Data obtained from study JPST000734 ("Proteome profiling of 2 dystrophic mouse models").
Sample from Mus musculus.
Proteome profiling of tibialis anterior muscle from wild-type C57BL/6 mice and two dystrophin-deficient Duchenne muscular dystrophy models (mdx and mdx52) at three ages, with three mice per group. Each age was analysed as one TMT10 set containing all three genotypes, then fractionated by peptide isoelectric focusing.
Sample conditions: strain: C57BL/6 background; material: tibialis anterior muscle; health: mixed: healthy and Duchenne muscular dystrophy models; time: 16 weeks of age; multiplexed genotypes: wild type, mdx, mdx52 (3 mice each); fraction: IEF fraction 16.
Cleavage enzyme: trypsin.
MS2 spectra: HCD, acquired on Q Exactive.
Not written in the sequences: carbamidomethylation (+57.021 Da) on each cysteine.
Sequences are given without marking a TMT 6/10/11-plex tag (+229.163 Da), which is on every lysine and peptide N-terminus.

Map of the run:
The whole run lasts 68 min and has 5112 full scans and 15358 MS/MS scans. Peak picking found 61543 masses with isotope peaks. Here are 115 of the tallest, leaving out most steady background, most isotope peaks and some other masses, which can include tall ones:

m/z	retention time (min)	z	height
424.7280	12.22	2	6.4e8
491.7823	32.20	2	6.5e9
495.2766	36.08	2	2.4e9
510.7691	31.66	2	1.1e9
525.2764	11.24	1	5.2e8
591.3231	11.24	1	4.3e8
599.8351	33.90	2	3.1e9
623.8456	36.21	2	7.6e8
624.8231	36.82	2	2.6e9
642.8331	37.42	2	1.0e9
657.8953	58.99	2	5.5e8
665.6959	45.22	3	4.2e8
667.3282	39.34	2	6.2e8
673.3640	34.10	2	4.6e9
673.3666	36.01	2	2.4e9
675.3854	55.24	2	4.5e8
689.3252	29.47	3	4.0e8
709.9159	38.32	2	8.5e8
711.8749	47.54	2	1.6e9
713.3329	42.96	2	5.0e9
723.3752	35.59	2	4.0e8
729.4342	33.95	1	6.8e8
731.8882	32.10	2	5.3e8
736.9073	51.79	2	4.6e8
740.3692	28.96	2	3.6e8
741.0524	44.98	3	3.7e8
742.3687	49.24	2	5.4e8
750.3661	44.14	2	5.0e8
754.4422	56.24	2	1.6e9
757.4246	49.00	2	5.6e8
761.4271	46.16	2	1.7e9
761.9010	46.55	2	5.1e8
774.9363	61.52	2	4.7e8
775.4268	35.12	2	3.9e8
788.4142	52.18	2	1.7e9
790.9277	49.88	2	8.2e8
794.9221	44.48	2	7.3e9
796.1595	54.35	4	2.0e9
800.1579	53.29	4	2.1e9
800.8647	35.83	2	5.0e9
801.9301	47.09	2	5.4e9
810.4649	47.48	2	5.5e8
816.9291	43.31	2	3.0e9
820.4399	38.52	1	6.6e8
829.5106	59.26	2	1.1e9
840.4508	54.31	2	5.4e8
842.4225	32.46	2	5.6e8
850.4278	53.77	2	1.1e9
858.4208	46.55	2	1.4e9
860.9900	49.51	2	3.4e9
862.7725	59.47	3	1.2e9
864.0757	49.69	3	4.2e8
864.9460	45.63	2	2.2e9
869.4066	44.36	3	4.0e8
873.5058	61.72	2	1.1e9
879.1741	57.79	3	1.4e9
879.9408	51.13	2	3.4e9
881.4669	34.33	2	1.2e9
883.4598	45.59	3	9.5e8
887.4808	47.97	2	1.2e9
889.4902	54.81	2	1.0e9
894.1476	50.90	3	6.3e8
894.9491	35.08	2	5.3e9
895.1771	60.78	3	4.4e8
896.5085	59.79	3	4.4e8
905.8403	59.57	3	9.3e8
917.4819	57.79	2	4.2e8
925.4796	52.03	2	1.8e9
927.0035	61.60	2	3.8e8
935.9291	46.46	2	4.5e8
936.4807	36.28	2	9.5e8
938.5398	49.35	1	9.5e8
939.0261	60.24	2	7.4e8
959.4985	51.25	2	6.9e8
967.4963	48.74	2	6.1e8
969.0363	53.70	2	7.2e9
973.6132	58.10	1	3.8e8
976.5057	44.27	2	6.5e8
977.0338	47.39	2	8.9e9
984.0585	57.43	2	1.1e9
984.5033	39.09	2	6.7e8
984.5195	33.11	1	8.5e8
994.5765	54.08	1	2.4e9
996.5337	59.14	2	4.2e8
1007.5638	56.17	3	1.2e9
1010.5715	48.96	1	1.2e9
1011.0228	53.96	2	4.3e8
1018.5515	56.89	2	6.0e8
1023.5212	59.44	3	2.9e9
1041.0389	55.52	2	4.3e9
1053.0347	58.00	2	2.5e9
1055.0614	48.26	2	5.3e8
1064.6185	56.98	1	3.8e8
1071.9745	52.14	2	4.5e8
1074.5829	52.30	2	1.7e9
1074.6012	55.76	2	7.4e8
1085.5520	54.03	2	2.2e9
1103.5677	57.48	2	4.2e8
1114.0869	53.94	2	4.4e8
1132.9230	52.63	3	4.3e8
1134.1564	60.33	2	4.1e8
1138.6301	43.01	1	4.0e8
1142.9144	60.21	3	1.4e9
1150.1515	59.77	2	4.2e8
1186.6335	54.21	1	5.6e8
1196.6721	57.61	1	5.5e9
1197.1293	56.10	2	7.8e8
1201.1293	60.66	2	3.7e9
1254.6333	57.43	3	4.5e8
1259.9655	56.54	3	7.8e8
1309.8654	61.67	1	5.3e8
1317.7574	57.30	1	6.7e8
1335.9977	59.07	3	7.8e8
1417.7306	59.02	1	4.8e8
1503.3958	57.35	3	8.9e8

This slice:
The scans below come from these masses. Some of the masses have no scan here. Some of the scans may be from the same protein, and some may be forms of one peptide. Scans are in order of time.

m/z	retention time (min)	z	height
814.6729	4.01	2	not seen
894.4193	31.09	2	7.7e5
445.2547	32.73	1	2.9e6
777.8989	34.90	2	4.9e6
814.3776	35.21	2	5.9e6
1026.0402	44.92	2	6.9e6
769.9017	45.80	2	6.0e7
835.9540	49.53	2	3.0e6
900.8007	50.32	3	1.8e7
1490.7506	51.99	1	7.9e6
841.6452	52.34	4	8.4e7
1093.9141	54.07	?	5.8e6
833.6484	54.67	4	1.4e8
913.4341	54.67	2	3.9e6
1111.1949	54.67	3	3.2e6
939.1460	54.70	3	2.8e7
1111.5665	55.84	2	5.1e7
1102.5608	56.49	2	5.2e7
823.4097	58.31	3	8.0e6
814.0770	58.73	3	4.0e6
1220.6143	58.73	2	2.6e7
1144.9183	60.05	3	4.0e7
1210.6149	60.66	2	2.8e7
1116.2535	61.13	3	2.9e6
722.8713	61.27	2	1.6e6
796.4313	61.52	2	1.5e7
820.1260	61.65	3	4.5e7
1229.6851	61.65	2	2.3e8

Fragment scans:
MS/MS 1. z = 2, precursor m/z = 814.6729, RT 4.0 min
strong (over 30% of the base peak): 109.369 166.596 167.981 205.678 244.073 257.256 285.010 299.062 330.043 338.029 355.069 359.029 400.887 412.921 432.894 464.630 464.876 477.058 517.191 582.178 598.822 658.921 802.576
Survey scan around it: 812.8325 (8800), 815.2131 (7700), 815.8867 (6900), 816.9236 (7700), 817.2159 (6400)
Labelled peaks: no assignments
Likeliest peptide: not identified

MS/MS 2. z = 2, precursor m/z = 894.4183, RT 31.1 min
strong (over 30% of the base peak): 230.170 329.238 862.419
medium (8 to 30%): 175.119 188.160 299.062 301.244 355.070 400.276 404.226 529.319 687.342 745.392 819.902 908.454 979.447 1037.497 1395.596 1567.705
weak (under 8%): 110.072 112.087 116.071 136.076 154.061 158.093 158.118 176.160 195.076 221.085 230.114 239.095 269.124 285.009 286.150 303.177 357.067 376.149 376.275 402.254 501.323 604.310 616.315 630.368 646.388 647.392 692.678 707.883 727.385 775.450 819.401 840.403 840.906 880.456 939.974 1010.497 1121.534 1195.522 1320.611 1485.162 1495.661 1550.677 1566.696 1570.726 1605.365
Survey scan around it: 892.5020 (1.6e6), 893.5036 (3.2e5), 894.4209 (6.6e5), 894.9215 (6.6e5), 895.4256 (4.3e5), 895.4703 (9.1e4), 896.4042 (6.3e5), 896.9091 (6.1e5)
Labelled peaks:
mz,ion
175.119,y1 +R
303.177,y2 +Q
404.226,y3 +T
604.310,y5 +AE
329.238,b1 +V
400.276,b2 +A
529.319,b3 +E
630.368,b4 +T
745.392,b5 +D
908.454,b6 +Y
1037.497,b7 +E
158.093,y1-NH3
286.150,y2-NH3
687.342,y6-CH4SO
979.447,y8-CH4SO
1195.522,y10-CH4SO
1395.596,y12-CH4SO
727.385,b5-H2O
1320.611,b10-CH4SO
301.244,a1
501.323,a3
880.456,a6
862.419,precursor-CH4SO^2
112.087,Imm-R-NH3
136.076,Imm-Y
230.170,cleaved tag
Likeliest peptide: VAETDYEM(ox)AETQR - 99%

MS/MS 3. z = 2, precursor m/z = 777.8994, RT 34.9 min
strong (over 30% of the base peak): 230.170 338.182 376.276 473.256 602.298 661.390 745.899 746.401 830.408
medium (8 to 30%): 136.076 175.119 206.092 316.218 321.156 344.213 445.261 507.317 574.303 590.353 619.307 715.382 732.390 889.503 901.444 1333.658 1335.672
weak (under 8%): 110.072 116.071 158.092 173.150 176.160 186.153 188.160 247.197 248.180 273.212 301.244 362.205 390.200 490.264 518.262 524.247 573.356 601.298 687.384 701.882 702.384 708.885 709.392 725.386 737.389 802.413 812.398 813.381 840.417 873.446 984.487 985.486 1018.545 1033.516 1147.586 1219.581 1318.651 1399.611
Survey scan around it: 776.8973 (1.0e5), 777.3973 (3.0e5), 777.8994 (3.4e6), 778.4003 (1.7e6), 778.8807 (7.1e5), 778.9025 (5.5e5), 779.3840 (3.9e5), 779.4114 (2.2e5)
Labelled peaks:
mz,ion
376.276,y1 +K
507.317,y2 +M
725.386,y4 +AM(ox)
840.417,y5 +D
344.213,b1 +N
473.256,b2 +E
602.298,b3 +E
715.382,b4 +L
830.408,b5 +D
901.444,b6 +A
590.353,y3-CH4SO
661.390,y4-CH4SO
889.503,y6-CH4SO
1018.545,y7-CH4SO
1147.586,y8-CH4SO
812.398,b5-H2O
813.381,b5-NH3
984.487,b7-CH4SO
316.218,a1
445.261,a2
574.303,a3
687.384,a4
802.413,a5
873.446,a6
745.899,precursor-CH4SO^2
230.170,cleaved tag
746.401,precursor-CH4SO^2 iso1
Likeliest peptide: NEELDAM(ox)MK - 99%

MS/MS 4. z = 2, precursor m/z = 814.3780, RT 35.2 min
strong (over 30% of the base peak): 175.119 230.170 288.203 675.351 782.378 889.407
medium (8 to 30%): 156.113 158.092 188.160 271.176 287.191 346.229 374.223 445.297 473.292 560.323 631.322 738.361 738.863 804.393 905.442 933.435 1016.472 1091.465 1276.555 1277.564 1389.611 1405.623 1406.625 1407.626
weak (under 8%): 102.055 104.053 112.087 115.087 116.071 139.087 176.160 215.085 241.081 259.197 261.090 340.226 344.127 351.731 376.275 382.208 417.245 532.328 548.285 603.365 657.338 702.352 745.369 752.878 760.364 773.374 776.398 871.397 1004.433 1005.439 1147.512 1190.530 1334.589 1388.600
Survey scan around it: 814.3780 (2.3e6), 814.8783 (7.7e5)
Labelled peaks:
mz,ion
175.119,y1 +R
288.203,y2 +L
417.245,y3 +E
548.285,y4 +M
287.191,b1 +G
374.223,b2 +S
473.292,b3 +V
560.323,b4 +S
675.351,b5 +D
804.393,b6 +E
933.435,b7 +E
158.092,y1-NH3
271.176,y2-NH3
631.322,y5-CH4SO
760.364,y6-CH4SO
889.407,y7-CH4SO
1004.433,y8-CH4SO
1091.465,y9-CH4SO
1190.530,y10-CH4SO
1277.564,y11-CH4SO
657.338,b5-H2O
1016.472,b8-CH4SO
1147.512,b9-CH4SO
1276.555,b10-CH4SO
259.197,a1
346.229,a2
445.297,a3
532.328,a4
776.398,a6
905.442,a7
782.378,precursor-CH4SO^2
261.090,ME internal
102.055,Imm-E
104.053,Imm-M
112.087,Imm-R-NH3
230.170,cleaved tag
1005.439,y8-CH4SO iso1
Likeliest peptide: GSVSDEEM(ox)MELR - 98%

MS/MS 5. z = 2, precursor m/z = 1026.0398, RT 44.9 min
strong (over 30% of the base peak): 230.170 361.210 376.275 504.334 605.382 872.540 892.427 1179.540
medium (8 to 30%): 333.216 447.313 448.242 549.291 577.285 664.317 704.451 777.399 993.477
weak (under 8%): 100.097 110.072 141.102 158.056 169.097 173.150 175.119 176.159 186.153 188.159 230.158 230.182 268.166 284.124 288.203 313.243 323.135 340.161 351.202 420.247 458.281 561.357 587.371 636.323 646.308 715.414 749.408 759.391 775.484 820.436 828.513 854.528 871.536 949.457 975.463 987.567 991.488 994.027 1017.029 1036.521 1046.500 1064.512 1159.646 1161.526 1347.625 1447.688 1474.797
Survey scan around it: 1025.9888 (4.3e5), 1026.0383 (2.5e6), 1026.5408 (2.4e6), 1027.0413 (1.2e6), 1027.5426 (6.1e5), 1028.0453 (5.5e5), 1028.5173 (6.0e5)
Labelled peaks:
mz,ion
376.275,y1 +K
447.313,y2 +A
504.334,y3 +G
605.382,y4 +T
704.451,y5 +V
775.484,y6 +A
872.540,y7 +P
987.567,y8 +D
1159.646,y10 +TA
1474.797,y13 +SLD
361.210,b1 +M
448.242,b2 +S
577.285,b3 +E
664.317,b4 +S
777.399,b5 +L
892.427,b6 +D
993.477,b7 +T
1064.512,b8 +A
1179.540,b9 +D
1347.625,b11 +PA
587.371,y4-H2O
854.528,y7-H2O
646.308,b4-H2O
759.391,b5-H2O
975.463,b7-H2O
1046.500,b8-H2O
1161.526,b9-H2O
333.216,a1
420.247,a2
549.291,a3
636.323,a4
749.408,a5
1036.521,a8
1017.029,precursor-H2O^2
141.102,PA-CO internal
169.097,PA internal
268.166,PAV internal
284.124,ADP internal
230.170,cleaved tag
Likeliest peptide: MSESLDTADPAVTGAK - 99%

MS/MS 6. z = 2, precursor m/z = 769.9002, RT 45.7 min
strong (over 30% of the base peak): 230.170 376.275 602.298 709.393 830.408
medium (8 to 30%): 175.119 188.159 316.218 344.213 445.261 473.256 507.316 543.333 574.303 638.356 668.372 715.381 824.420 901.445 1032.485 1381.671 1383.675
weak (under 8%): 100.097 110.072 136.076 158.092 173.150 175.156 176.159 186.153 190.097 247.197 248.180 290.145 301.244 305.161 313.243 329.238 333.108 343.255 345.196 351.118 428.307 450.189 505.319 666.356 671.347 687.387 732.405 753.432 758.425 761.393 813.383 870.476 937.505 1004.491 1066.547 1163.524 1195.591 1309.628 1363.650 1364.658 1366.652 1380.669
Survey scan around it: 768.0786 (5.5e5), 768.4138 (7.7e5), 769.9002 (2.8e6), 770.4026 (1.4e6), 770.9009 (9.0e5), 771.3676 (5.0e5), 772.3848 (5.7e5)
Compared with scan 3, the neutral mass is about 16.00 Da lighter. The peaks in common include scan 3's b1, b2, b3, b4, b5, b6, y1 and y2. Moved by the same mass: that scan's y4 to 709.393, y5 to 824.420.
Labelled peaks:
mz,ion
376.275,y1 +K
507.316,y2 +M
638.356,y3 +M
709.393,y4 +A
824.420,y5 +D
937.505,y6 +L
1066.547,y7 +E
1195.591,y8 +E
344.213,b1 +N
473.256,b2 +E
602.298,b3 +E
715.381,b4 +L
830.408,b5 +D
901.445,b6 +A
1032.485,b7 +M
1163.524,b8 +M
813.383,b5-NH3
316.218,a1
445.261,a2
574.303,a3
687.387,a4
1004.491,a7
761.393,precursor-NH3^2
230.170,cleaved tag
Likeliest peptide: NEELDAMMK - 99%

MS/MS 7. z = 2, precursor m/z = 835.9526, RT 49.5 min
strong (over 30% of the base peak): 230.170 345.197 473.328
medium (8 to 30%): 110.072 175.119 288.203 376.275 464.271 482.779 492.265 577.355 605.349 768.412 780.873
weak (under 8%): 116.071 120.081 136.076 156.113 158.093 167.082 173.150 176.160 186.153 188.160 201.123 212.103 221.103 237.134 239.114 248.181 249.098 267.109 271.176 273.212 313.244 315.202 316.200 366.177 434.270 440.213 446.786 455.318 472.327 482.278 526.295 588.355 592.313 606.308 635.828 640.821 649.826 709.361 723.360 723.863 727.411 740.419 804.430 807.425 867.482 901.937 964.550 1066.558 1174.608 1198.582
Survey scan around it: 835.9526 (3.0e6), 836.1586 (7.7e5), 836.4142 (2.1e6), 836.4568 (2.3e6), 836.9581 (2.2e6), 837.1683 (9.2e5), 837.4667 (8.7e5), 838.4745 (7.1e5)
Labelled peaks:
mz,ion
376.275,y1 +K
473.328,y2 +P
588.355,y3 +D
804.430,y5 +SQ(deam)
1066.558,y7 +YV
345.197,b1 +D
492.265,b2 +F
605.349,b3 +I
768.412,b4 +Y
867.482,b5 +V
1198.582,b8 +SQ(deam)D
455.318,y2-H2O
464.271,a2
577.355,a3
740.419,a4
120.081,Imm-F
136.076,Imm-Y
230.170,cleaved tag
Likeliest peptide: DFIYVSQ(deam)DPK - 98%

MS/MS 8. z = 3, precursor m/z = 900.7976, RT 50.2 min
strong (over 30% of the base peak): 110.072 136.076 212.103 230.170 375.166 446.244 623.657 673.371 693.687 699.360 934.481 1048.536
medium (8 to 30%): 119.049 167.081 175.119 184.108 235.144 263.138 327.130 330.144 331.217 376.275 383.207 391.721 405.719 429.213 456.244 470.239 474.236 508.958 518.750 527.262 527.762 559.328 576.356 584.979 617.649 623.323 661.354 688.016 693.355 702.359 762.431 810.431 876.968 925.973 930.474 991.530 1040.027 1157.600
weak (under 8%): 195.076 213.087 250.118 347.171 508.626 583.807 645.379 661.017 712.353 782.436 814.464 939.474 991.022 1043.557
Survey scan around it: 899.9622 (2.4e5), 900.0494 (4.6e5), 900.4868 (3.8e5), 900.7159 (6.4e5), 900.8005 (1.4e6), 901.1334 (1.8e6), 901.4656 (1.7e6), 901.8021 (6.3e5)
Labelled peaks:
mz,ion
331.217,b1 +T
446.244,b2 +D
559.328,b3 +L
673.371,b4 +N
810.431,b5 +H
405.719,b5^2
939.474,b6 +E
470.239,b6^2
527.262,b7^2 +N
583.807,b8^2 +L
762.431,b9^2 +K
876.968,b12^2 +GGD
934.481,b13^2 +D
991.022,b14^2 +L
1048.536,b15^2 +D
518.750,b7-NH3^2
782.436,b10-NH3^2
925.973,b13-NH3^2
1040.027,b15-NH3^2
645.379,a4
184.108,PN-CO internal
212.103,PN internal
213.087,DP internal
235.144,YV-CO internal
263.138,YV internal
327.130,DPN internal
375.166,PNY internal
474.236,PNYV internal
110.072,Imm-H
136.076,Imm-Y
230.170,cleaved tag
527.762,b7^2 iso1
991.530,b14^2 iso1
Likeliest peptide: TDLNHENLKGGDDLDPNYVL - 99%

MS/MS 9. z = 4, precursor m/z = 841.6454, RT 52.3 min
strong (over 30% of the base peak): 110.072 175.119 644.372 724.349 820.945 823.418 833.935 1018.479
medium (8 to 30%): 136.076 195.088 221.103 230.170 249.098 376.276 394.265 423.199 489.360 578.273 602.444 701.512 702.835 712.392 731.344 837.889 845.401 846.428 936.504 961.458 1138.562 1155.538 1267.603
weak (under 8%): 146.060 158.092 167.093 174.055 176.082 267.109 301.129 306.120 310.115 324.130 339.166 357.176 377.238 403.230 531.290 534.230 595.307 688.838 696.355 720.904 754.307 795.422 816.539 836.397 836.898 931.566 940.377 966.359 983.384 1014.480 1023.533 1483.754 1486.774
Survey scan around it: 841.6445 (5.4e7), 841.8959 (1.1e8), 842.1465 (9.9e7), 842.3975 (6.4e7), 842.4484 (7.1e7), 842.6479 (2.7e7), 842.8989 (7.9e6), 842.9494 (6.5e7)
Labelled peaks:
mz,ion
175.119,y1 +R
403.230,y3 +LD
531.290,y4 +Q
644.372,y5 +L
846.428,y7 +SD
961.458,y8 +D
1018.479,y9 +G
1155.538,y10 +H
578.273,y10^2
837.889,y15^2
377.238,b1 +F
595.307,b2 +W(diox)
724.349,b3 +E
823.418,b4 +V
936.504,b5 +I
1023.533,b6 +S
1138.562,b7 +D
1267.603,b8 +E
702.835,b9^2 +H
731.344,b10^2 +G
845.401,b12^2 +ID
158.092,y1-NH3
836.397,b12-H2O^2
1014.480,b16-H2O^2
696.355,a3
795.422,a4
167.093,HG-CO internal
195.088,HG internal
249.098,EH-H2O internal
267.109,EH internal
301.129,YH internal
306.120,EHG-H2O internal
310.115,HGD internal
324.130,EHG internal
357.176,DLQ internal
423.199,HGID internal
110.072,Imm-H
136.076,Imm-Y
230.170,cleaved tag
836.898,b12-H2O^2 iso1
Likeliest peptide: FW(diox)EVISDEHGIDPTGTYHGDSDLQLDR - 90%

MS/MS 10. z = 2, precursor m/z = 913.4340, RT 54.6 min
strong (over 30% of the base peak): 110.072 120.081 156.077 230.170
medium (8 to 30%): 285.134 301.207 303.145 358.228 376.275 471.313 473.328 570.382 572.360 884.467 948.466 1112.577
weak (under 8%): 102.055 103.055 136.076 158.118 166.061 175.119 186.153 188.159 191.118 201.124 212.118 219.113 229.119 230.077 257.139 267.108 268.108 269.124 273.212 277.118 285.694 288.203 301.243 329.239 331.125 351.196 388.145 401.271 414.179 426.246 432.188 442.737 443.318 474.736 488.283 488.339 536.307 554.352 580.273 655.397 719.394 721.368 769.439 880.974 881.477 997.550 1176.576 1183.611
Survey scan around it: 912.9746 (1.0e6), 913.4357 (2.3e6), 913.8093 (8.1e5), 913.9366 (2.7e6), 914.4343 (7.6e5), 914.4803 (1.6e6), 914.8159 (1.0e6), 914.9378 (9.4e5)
Labelled peaks:
mz,ion
156.077,y1 +H
303.145,y2 +F
432.188,y3 +E
301.207,b1 +A
358.228,b2 +G
471.313,b3 +L
572.360,b4 +T
719.394,b5 +M(ox)
948.466,b7 +ND
1176.576,b9 +ID
285.134,y2-H2O
414.179,y3-H2O
554.352,b4-H2O
655.397,b5-CH4SO
769.439,b6-CH4SO
884.467,b7-CH4SO
997.550,b8-CH4SO
1112.577,b9-CH4SO
1183.611,b10-CH4SO
273.212,a1
443.318,a3
191.118,AF-CO internal
201.124,DI-CO internal
219.113,AF internal
229.119,DI internal
230.077,ND internal
277.118,FE internal
102.055,Imm-E
110.072,Imm-H
120.081,Imm-F
230.170,cleaved tag
Likeliest peptide: AGLTM(ox)NDIDAFEFH - 99%

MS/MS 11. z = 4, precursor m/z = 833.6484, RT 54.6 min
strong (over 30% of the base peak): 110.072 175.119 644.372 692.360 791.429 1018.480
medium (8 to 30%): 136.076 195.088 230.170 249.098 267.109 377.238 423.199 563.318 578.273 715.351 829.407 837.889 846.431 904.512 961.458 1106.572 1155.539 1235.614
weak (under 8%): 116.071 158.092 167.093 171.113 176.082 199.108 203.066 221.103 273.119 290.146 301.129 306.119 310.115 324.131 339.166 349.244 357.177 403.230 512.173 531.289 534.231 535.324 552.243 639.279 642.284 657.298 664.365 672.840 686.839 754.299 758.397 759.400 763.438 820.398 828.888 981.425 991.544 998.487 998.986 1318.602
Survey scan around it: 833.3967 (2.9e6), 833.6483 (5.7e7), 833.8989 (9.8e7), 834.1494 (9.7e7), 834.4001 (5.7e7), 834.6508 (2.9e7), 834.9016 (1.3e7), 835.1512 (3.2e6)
Relative to scan 9, the neutral mass is about 31.99 Da lighter. The peaks in common include scan 9's y4, y5, y7, y8, y9, y10, y10^2 and y15^2. Shifted by that mass: scan 9's b2 to 563.318, b3 to 692.360, b4 to 791.429, b5 to 904.512, b6 to 991.544.
Labelled peaks:
mz,ion
175.119,y1 +R
290.146,y2 +D
403.230,y3 +L
531.289,y4 +Q
644.372,y5 +L
759.400,y6 +D
846.431,y7 +S
961.458,y8 +D
1018.480,y9 +G
1155.539,y10 +H
578.273,y10^2
1318.602,y11 +Y
837.889,y15^2
377.238,b1 +F
563.318,b2 +W
692.360,b3 +E
791.429,b4 +V
904.512,b5 +I
991.544,b6 +S
1106.572,b7 +D
1235.614,b8 +E
686.839,b9^2 +H
715.351,b10^2 +G
829.407,b12^2 +ID
158.092,y1-NH3
273.119,y2-NH3
828.888,y15-H2O^2
820.398,b12-H2O^2
998.487,b16-H2O^2
349.244,a1
535.324,a2
664.365,a3
763.438,a4
167.093,HG-CO internal
171.113,GI internal
195.088,HG internal
199.108,PT internal
203.066,SD internal
249.098,EH-H2O internal
267.109,EH internal
301.129,YH internal
306.119,EHG-H2O internal
310.115,HGD internal
324.131,EHG internal
357.177,DLQ internal
423.199,HGID internal
657.298,PTGTYH internal
110.072,Imm-H
136.076,Imm-Y
230.170,cleaved tag
998.986,b16-H2O^2 iso1
Likeliest peptide: FWEVISDEHGIDPTGTYHGDSDLQLDR - 99%

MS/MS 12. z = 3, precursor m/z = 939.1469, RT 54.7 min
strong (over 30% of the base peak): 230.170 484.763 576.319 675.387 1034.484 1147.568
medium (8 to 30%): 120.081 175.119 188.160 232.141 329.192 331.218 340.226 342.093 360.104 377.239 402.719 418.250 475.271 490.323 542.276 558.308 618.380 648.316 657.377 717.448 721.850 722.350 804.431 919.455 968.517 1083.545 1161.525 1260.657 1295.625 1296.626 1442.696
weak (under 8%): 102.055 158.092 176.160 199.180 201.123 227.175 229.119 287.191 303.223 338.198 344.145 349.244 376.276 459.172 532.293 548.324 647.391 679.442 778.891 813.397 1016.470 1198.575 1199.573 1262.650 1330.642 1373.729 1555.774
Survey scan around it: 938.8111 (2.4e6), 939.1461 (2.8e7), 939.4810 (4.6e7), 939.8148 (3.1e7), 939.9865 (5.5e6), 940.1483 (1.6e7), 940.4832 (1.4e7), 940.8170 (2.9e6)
Labelled peaks:
mz,ion
175.119,y1 +R
679.442,y3 +FK
340.226,y3^2
968.517,y5 +CE
484.763,y5^2
1083.545,y6 +D
542.276,y6^2
1198.575,y7 +D
1295.625,y8 +P
648.316,y8^2
1442.696,y9 +F
721.850,y9^2
1555.774,y10 +I
331.218,b1 +T
418.250,b2 +S
475.271,b3 +G
576.319,b4 +T
675.387,b5 +V
804.431,b6 +E
919.455,b7 +D
1034.484,b8 +D
1147.568,b9 +L
1260.657,b10 +I
1373.729,b11 +I
158.092,y1-NH3
558.308,b4-H2O
657.377,b5-H2O
1016.470,b8-H2O
303.223,a1
548.324,a4
647.391,a5
199.180,LI-CO internal
201.123,TV internal
227.175,LI internal
229.119,VE internal
342.093,EDD-H2O internal
344.145,VED internal
360.104,EDD internal
459.172,VEDD internal
102.055,Imm-E
120.081,Imm-F
230.170,cleaved tag
722.350,y9^2 iso1
1199.573,y7 iso1
1296.626,y8 iso1
Likeliest peptide: TSGTVEDDLIIFPDDCEFKR - 99%

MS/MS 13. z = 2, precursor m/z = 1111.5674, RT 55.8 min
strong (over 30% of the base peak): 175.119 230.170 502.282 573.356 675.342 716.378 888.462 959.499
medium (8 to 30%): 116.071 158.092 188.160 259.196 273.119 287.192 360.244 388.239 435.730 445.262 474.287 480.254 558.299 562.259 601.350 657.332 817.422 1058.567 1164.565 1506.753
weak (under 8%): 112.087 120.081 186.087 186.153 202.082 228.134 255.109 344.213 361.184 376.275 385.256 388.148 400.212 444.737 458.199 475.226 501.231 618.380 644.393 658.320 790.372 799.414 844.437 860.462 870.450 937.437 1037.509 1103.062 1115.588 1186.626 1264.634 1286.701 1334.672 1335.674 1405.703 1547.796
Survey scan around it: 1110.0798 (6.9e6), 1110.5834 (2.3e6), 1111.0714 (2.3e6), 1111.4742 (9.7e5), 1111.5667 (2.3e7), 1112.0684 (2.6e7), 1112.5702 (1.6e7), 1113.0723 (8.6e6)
Labelled peaks:
mz,ion
175.119,y1 +R
361.184,y3 +AD
475.226,y4 +N
562.259,y5 +S
675.342,y6 +I
790.372,y7 +D
937.437,y8 +F
1164.565,y11 +GAV
1334.672,y13 +AV
1405.703,y14 +A
1506.753,y15 +T
287.192,b1 +G
388.239,b2 +T
445.262,b3 +G
502.282,b4 +G
601.350,b5 +V
716.378,b6 +D
817.422,b7 +T
888.462,b8 +A
959.499,b9 +A
1058.567,b10 +V
1115.588,b11 +G
1186.626,b12 +A
1547.796,b15 +VFD
158.092,y1-NH3
273.119,y2-NH3
458.199,y4-NH3
657.332,y6-H2O
658.320,y6-NH3
799.414,b7-H2O
870.450,b8-H2O
259.196,a1
360.244,a2
474.287,a4
573.356,a5
860.462,a8
1103.062,precursor-NH3^2
186.087,NA internal
202.082,SN internal
228.134,AVG internal
388.148,SNAD internal
112.087,Imm-R-NH3
120.081,Imm-F
230.170,cleaved tag
1335.674,y13 iso1
Likeliest peptide: GTGGVDTAAVGAVFDISNADR - 99%

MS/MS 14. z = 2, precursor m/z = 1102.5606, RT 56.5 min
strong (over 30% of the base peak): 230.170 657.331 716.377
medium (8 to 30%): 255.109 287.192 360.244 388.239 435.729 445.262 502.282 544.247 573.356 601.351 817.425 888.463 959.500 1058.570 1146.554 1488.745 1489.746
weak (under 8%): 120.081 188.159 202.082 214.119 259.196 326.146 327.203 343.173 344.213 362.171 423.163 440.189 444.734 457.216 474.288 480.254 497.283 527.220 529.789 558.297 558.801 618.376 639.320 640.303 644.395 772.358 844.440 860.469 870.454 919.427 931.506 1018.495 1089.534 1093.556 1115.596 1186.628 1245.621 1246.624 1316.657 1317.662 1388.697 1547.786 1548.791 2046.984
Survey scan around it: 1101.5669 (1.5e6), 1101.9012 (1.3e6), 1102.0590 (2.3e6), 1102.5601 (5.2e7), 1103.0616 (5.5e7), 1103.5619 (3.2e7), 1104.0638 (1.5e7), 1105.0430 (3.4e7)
Against scan 13, the neutral mass is about 18.01 Da lighter. The peaks in common include scan 13's b6, b7, b8, b9, b10, b11, b12 and b15. Shifted by that mass: that scan's y3 to 343.173, y4 to 457.216, y5 to 544.247, y6 to 657.331, y7 to 772.358.
Labelled peaks:
mz,ion
343.173,y3 +AD(-h2o)R
457.216,y4 +N
544.247,y5 +S
657.331,y6 +I
772.358,y7 +D
919.427,y8 +F
1018.495,y9 +V
1089.534,y10 +A
1146.554,y11 +G
1245.621,y12 +V
1316.657,y13 +A
1488.745,y15 +TA
287.192,b1 +G
388.239,b2 +T
445.262,b3 +G
502.282,b4 +G
601.351,b5 +V
716.377,b6 +D
817.425,b7 +T
888.463,b8 +A
959.500,b9 +A
1058.570,b10 +V
1115.596,b11 +G
1186.628,b12 +A
1547.786,b15 +VFD
255.109,y2-NH3
326.146,y3-NH3
440.189,y4-NH3
527.220,y5-NH3
639.320,y6-H2O
640.303,y6-NH3
870.454,b8-H2O
259.196,a1
360.244,a2
474.288,a4
573.356,a5
860.469,a8
931.506,a9
1093.556,precursor-H2O^2
202.082,SN internal
214.119,GGV internal
327.203,VGAV internal
362.171,VFD internal
120.081,Imm-F
230.170,cleaved tag
1246.624,y12 iso1
1317.662,y13 iso1
1489.746,y15 iso1
1548.791,b15 iso1
Likeliest peptide: GTGGVDTAAVGAVFDISNAD(-h2o)R - 80%; alternatively anything else - 20%

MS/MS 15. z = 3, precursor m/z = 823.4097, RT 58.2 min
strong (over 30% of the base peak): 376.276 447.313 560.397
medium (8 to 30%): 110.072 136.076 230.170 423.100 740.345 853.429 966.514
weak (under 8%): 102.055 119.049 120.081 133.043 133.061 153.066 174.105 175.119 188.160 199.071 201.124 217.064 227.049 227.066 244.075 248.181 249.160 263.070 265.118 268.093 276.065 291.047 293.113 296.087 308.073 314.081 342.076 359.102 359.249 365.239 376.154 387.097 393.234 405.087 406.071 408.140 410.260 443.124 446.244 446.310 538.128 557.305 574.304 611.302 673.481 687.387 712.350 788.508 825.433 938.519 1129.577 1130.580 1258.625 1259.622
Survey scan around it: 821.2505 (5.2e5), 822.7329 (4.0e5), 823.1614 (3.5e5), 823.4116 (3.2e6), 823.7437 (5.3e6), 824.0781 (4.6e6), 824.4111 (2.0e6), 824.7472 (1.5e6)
Labelled peaks:
mz,ion
376.276,y1 +K
447.313,y2 +A
560.397,y3 +I
673.481,y4 +L
788.508,y5 +D
393.234,b1 +Y
611.302,b2 +W(diox)
740.345,b3 +E
853.429,b4 +L
966.514,b5 +I
1129.577,b6 +Y
1258.625,b7 +E
359.249,y1-NH3
365.239,a1
712.350,a3
825.433,a4
938.519,a5
263.070,M(ox)D internal
265.118,YE-CO internal
276.065,DC internal
293.113,YE internal
308.073,CM(ox) internal
376.154,M(ox)DL internal
408.140,YED internal
423.100,DCM(ox) internal
538.128,DCM(ox)D internal
102.055,Imm-E
133.043,Imm-C(cam)
136.076,Imm-Y
230.170,cleaved tag
1130.580,b6 iso1
1259.622,b7 iso1
Likeliest peptide: YW(diox)ELIYEDCM(ox)DLIAK - 90%

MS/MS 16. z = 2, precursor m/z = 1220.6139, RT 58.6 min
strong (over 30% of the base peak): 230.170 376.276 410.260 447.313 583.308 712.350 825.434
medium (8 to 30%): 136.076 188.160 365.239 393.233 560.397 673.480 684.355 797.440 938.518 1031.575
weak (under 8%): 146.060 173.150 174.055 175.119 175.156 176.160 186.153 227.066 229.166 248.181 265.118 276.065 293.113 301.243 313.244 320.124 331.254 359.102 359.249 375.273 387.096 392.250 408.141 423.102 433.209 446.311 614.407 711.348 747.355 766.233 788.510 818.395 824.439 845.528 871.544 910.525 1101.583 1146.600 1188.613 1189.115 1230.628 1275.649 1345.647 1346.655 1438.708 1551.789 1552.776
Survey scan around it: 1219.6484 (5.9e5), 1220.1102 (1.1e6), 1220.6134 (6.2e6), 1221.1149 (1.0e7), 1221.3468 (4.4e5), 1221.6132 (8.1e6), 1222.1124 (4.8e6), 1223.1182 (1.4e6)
Compared with scan 15, this peptide measures about 27.99 Da lighter. The peaks in common include that scan's b1, y1, y2, y3, y4 and y5. Moved by the same mass: that scan's b2 to 583.308, b3 to 712.350, b4 to 825.434, b5 to 938.518, b6 to 1101.583.
Labelled peaks:
mz,ion
376.276,y1 +K
447.313,y2 +A
560.397,y3 +I
673.480,y4 +L
788.510,y5 +D
393.233,b1 +Y
583.308,b2 +W(kyn)
712.350,b3 +E
825.434,b4 +L
938.518,b5 +I
1101.583,b6 +Y
1230.628,b7 +E
1345.647,b8 +D
359.249,y1-NH3
871.544,y6-CH4SO
1031.575,y7-CH4SO
1146.600,y8-CH4SO
1275.649,y9-CH4SO
1438.708,y10-CH4SO
1551.789,y11-CH4SO
365.239,a1
684.355,a3
797.440,a4
910.525,a5
1188.613,precursor-CH4SO^2
265.118,YE-CO internal
276.065,DC internal
293.113,YE internal
320.124,W(kyn)E internal
408.141,YED internal
423.102,DCM(ox) internal
433.209,W(kyn)EL internal
136.076,Imm-Y
230.170,cleaved tag
1189.115,precursor-CH4SO^2 iso1
1346.655,b8 iso1
Likeliest peptide: YW(kyn)ELIYEDCM(ox)DLIAK - 90%

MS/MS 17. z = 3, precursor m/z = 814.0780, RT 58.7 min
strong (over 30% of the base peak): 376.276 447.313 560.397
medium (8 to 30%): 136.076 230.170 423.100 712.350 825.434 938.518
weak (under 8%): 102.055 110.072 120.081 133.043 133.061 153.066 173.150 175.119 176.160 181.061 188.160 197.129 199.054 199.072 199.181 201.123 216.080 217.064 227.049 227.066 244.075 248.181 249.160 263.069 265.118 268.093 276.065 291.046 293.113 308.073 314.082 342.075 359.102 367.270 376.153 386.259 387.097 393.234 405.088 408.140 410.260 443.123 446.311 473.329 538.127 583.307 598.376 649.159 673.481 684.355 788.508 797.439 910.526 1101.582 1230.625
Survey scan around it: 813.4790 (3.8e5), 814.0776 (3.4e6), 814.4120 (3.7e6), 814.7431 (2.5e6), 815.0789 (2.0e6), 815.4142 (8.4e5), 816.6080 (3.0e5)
Same neutral mass as scan 16, in a different charge state and at about the same time. Recurring here: scan 16's b5, b6, b7, y1, y2, y3, y4 and y5.
Labelled peaks:
mz,ion
376.276,y1 +K
447.313,y2 +A
560.397,y3 +I
673.481,y4 +L
788.508,y5 +D
393.234,b1 +Y
583.307,b2 +W(kyn)
712.350,b3 +E
825.434,b4 +L
938.518,b5 +I
1101.582,b6 +Y
1230.625,b7 +E
684.355,a3
797.439,a4
910.526,a5
263.069,M(ox)D internal
265.118,YE-CO internal
276.065,DC internal
293.113,YE internal
308.073,CM(ox) internal
376.153,M(ox)DL internal
408.140,YED internal
423.100,DCM(ox) internal
538.127,DCM(ox)D internal
102.055,Imm-E
133.043,Imm-C(cam)
136.076,Imm-Y
230.170,cleaved tag
Likeliest peptide: YW(kyn)ELIYEDCM(ox)DLIAK - 90%

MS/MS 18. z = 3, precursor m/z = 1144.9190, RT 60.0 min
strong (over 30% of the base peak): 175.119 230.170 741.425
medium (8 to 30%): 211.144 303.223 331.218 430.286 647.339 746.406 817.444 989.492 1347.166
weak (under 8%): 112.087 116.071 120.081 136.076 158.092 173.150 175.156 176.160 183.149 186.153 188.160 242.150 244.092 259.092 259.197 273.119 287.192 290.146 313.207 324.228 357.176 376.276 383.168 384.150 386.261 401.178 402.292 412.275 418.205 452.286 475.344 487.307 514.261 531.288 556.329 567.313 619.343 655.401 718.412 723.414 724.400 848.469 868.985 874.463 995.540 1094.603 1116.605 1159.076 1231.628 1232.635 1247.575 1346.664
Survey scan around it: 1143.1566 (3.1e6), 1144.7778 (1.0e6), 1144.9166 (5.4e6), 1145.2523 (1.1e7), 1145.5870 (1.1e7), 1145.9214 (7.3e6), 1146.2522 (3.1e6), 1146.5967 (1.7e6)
Labelled peaks:
mz,ion
175.119,y1 +R
290.146,y2 +D
418.205,y3 +Q
531.288,y4 +I
741.425,y6 +PI
1116.605,y9 +LFD
1231.628,y10 +D
331.218,b1 +T
430.286,b2 +V
487.307,b3 +G
647.339,b4 +C
746.406,b5 +V
817.444,b6 +A
874.463,b7 +G
989.492,b8 +D
1247.575,b10 +EE
1159.076,b17^2
1346.664,b20^2 +LFD
158.092,y1-NH3
273.119,y2-NH3
401.178,y3-NH3
514.261,y4-NH3
723.414,y6-H2O
724.400,y6-NH3
412.275,b2-H2O
303.223,a1
402.292,a2
619.343,a4
718.412,a5
183.149,PI-CO internal
211.144,PI internal
242.150,IQ internal
244.092,QD internal
259.092,EE internal
324.228,PII internal
357.176,IQD internal
452.286,PIIQ internal
567.313,PIIQD internal
112.087,Imm-R-NH3
120.081,Imm-F
136.076,Imm-Y
230.170,cleaved tag
1232.635,y10 iso1
1347.166,b20^2 iso1
Likeliest peptide: TVGCVAGDEESYTVFKDLFDPIIQDR - 99%

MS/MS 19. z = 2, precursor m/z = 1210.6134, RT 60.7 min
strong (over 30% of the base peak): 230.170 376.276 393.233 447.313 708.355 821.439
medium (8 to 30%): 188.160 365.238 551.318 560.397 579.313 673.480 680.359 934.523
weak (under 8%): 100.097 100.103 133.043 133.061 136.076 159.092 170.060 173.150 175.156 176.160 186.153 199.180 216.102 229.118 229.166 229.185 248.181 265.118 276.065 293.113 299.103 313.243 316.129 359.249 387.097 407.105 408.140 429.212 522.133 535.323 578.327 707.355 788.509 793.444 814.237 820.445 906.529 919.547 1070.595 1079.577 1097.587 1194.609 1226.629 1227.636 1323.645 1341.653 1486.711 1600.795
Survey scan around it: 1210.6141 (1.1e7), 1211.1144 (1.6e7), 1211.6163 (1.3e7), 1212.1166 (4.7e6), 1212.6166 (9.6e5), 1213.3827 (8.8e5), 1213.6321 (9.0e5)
Relative to scan 17, the neutral mass is about 20.00 Da lighter. The peaks in common include scan 17's b1, y1, y2, y3, y4 and y5.
Labelled peaks:
mz,ion
376.276,y1 +K
447.313,y2 +A
560.397,y3 +I
673.480,y4 +L
788.509,y5 +D
919.547,y6 +M
1079.577,y7 +C
1194.609,y8 +D
1323.645,y9 +E
1486.711,y10 +Y
393.233,b1 +Y
579.313,b2 +W
708.355,b3 +E
821.439,b4 +L
934.523,b5 +I
1097.587,b6 +Y
1226.629,b7 +E
1341.653,b8 +D
359.249,y1-NH3
365.238,a1
551.318,a2
680.359,a3
793.444,a4
906.529,a5
229.118,DL internal
265.118,YE-CO internal
276.065,DC internal
293.113,YE internal
316.129,WE internal
407.105,DCM internal
408.140,YED internal
429.212,WEL internal
522.133,DCMD internal
133.043,Imm-C(cam)
136.076,Imm-Y
159.092,Imm-W
230.170,cleaved tag
1227.636,b7 iso1
Likeliest peptide: YWELIYEDCMDLIAK - 99%

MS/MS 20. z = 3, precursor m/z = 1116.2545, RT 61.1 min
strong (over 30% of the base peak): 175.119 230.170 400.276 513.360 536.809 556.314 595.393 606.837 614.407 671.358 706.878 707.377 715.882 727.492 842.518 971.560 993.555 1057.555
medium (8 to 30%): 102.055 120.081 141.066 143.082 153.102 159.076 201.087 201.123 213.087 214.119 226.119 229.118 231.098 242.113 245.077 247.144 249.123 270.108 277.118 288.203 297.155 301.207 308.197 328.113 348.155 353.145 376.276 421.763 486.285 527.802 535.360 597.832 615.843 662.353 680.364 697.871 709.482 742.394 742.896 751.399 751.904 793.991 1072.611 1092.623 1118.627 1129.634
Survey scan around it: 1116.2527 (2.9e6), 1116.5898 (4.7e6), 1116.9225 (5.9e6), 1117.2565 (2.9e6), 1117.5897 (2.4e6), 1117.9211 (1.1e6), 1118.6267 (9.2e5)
Labelled peaks:
mz,ion
175.119,y1 +R
288.203,y2 +L
595.393,y5 +PPI
1057.555,y9
301.207,b1 +A
400.276,b2 +V
513.360,b3 +L
614.407,b4 +T
727.492,b5 +I
842.518,b6 +D
971.560,b7 +E
1072.611,b8 +T
1129.634,b9 +G
993.555,y9-CH4SO
1092.623,y10-CH4SO
709.482,b5-H2O
214.119,AAA internal
308.197,PPI internal
348.155,FEA internal
102.055,Imm-E
120.081,Imm-F
230.170,cleaved tag
Likeliest peptide: AVLTIDETGTEAAAATVFEAVPMSM(ox)PPILR - 45%; alternatively AVLTIDETGTEAAAATVFEAVPM(ox)SMPPILR - 45%
Same sequence; the site is what is uncertain.

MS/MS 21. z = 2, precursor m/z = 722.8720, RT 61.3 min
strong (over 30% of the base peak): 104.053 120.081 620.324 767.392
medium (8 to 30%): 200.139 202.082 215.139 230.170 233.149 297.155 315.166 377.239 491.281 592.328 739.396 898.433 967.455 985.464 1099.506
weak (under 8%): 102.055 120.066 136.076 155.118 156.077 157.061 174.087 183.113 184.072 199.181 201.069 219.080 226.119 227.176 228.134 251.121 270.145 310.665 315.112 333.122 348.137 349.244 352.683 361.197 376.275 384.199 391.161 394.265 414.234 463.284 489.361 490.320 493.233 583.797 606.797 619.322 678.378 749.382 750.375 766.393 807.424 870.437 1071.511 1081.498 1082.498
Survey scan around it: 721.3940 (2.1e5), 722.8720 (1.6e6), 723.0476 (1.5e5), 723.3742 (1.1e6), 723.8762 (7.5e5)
Labelled peaks:
mz,ion
120.066,y1 +T
233.149,y2 +L
377.239,b1 +F
491.281,b2 +N
620.324,b3 +E
767.392,b4 +F
898.433,b5 +M
985.464,b6 +S
1099.506,b7 +N
102.055,y1-H2O
215.139,y2-H2O
749.382,b4-H2O
967.455,b6-H2O
1081.498,b7-H2O
349.244,a1
463.284,a2
592.328,a3
739.396,a4
870.437,a5
1071.511,a7
174.087,SN-CO internal
184.072,SN-H2O internal
199.181,IL-CO internal
200.139,NI-CO internal
201.069,MS-H2O internal
202.082,SN internal
219.080,MS internal
227.176,IL internal
228.134,NI internal
297.155,SNI-H2O internal
315.112,MSN-H2O internal
315.166,SNI internal
333.122,MSN internal
391.161,NEF internal
104.053,Imm-M
120.081,Imm-F
230.170,cleaved tag
1082.498,b7-H2O iso1
Likeliest peptide: FNEFMSNILT - 99%

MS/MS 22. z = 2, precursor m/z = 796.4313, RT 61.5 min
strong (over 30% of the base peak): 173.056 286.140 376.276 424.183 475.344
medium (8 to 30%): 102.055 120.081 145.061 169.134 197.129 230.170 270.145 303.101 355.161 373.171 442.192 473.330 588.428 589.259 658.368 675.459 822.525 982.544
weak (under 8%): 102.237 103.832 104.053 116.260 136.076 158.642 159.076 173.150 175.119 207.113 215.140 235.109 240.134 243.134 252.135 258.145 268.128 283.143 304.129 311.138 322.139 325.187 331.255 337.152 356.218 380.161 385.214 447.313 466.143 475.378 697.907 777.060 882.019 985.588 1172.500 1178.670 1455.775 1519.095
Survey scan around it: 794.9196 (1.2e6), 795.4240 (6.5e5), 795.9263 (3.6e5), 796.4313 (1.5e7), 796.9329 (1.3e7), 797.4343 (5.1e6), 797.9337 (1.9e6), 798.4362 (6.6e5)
Labelled peaks: no assignments
Likeliest peptide: no confident match

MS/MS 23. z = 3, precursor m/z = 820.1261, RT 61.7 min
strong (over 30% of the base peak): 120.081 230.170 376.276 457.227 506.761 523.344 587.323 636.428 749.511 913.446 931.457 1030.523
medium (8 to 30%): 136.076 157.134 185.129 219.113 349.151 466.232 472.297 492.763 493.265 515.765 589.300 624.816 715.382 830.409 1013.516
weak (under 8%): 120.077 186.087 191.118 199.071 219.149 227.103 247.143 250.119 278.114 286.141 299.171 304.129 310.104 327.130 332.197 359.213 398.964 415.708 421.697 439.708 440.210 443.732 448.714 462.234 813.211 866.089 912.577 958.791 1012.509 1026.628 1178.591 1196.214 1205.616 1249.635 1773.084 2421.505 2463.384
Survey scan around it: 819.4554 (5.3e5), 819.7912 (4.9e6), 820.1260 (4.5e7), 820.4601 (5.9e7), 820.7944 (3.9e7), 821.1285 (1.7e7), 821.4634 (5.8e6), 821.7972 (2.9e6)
Labelled peaks:
mz,ion
376.276,y1 +K
523.344,y2 +F
636.428,y3 +L
749.511,y4 +I
912.577,y5 +Y
1026.628,y6 +N
359.213,b1 +E
472.297,b2 +L
587.323,b3 +D
715.382,b4 +Q
830.409,b5 +D
931.457,b6 +T
1030.523,b7 +V
913.446,b6-H2O
1012.509,b7-H2O
157.134,AL-CO internal
185.129,AL internal
186.087,AN internal
191.118,FA-CO internal
219.113,FA internal
219.149,VF-CO internal
247.143,VF internal
250.119,NY-CO internal
278.114,NY internal
299.171,LAN internal
332.197,FAL internal
349.151,ANY internal
462.234,LANY internal
120.081,Imm-F
136.076,Imm-Y
230.170,cleaved tag
Likeliest peptide: ELDQDTVFALANYILFK - 99%

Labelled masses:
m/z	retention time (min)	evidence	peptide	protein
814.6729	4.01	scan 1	unassigned	-
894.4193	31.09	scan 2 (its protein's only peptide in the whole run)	VAETDYEM(ox)AETQR	Nf1 (rests on one peptide)
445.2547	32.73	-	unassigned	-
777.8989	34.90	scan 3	NEELDAM(ox)MK	Myl11
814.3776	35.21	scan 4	GSVSDEEM(ox)MELR	Lcp1
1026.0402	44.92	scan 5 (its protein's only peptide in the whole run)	MSESLDTADPAVTGAK	Rab3a (rests on one peptide)
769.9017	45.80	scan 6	NEELDAMMK	Myl11
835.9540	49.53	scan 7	DFIYVSQ(deam)DPK	Hadhb
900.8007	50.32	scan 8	TDLNHENLKGGDDLDPNYVL	Ckm
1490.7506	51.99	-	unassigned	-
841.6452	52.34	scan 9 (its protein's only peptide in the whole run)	FW(diox)EVISDEHGIDPTGTYHGDSDLQLDR	Tubb5 (rests on one peptide)
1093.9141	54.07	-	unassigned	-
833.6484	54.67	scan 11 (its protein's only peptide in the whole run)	FWEVISDEHGIDPTGTYHGDSDLQLDR	Tubb5 (rests on one peptide)
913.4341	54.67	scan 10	AGLTM(ox)NDIDAFEFH	Hadhb
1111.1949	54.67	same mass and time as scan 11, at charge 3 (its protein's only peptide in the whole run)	FWEVISDEHGIDPTGTYHGDSDLQLDR	Tubb5 (rests on one peptide)
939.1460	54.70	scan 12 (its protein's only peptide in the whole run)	TSGTVEDDLIIFPDDCEFKR	Adrm1 (rests on one peptide)
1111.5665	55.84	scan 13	GTGGVDTAAVGAVFDISNADR	Ckm
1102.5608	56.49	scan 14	GTGGVDTAAVGAVFDISNAD(-h2o)R (uncertain)	Ckm, if the peptide is right
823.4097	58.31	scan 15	YW(diox)ELIYEDCM(ox)DLIAK	Cs
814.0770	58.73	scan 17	YW(kyn)ELIYEDCM(ox)DLIAK	Cs
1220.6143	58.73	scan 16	YW(kyn)ELIYEDCM(ox)DLIAK	Cs
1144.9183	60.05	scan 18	TVGCVAGDEESYTVFKDLFDPIIQDR	Ckm
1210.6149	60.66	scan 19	YWELIYEDCMDLIAK	Cs
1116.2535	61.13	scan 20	AVLTIDETGTEAAAATVFEAVPMSM(ox)PPILR (site uncertain)	Serpina1b
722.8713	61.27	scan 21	FNEFMSNILT	Pip4k2b
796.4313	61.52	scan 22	unassigned	-
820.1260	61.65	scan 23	ELDQDTVFALANYILFK	Serpina1b
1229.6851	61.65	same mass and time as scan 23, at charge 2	ELDQDTVFALANYILFK	Serpina1b

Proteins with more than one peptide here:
- Scans 7 and 10: 2 peptides of Trifunctional enzyme subunit beta, mitochondrial (Hadhb, Q99JY0). These scans cover residues 340-349 and 367-380 of its 475 residues.
- Scans 8, 13 and 18: 3 peptides of Creatine kinase M-type (Ckm, P07310). These scans cover residues 71-96, 108-127 and 321-341 of its 381 residues. Scan 14 may belong here too.
- Scans 20 and 23: 2 peptides of Alpha-1-antitrypsin 1-2 (Serpina1b, P22599). These scans cover residues 193-209 and 355-384 of its 413 residues.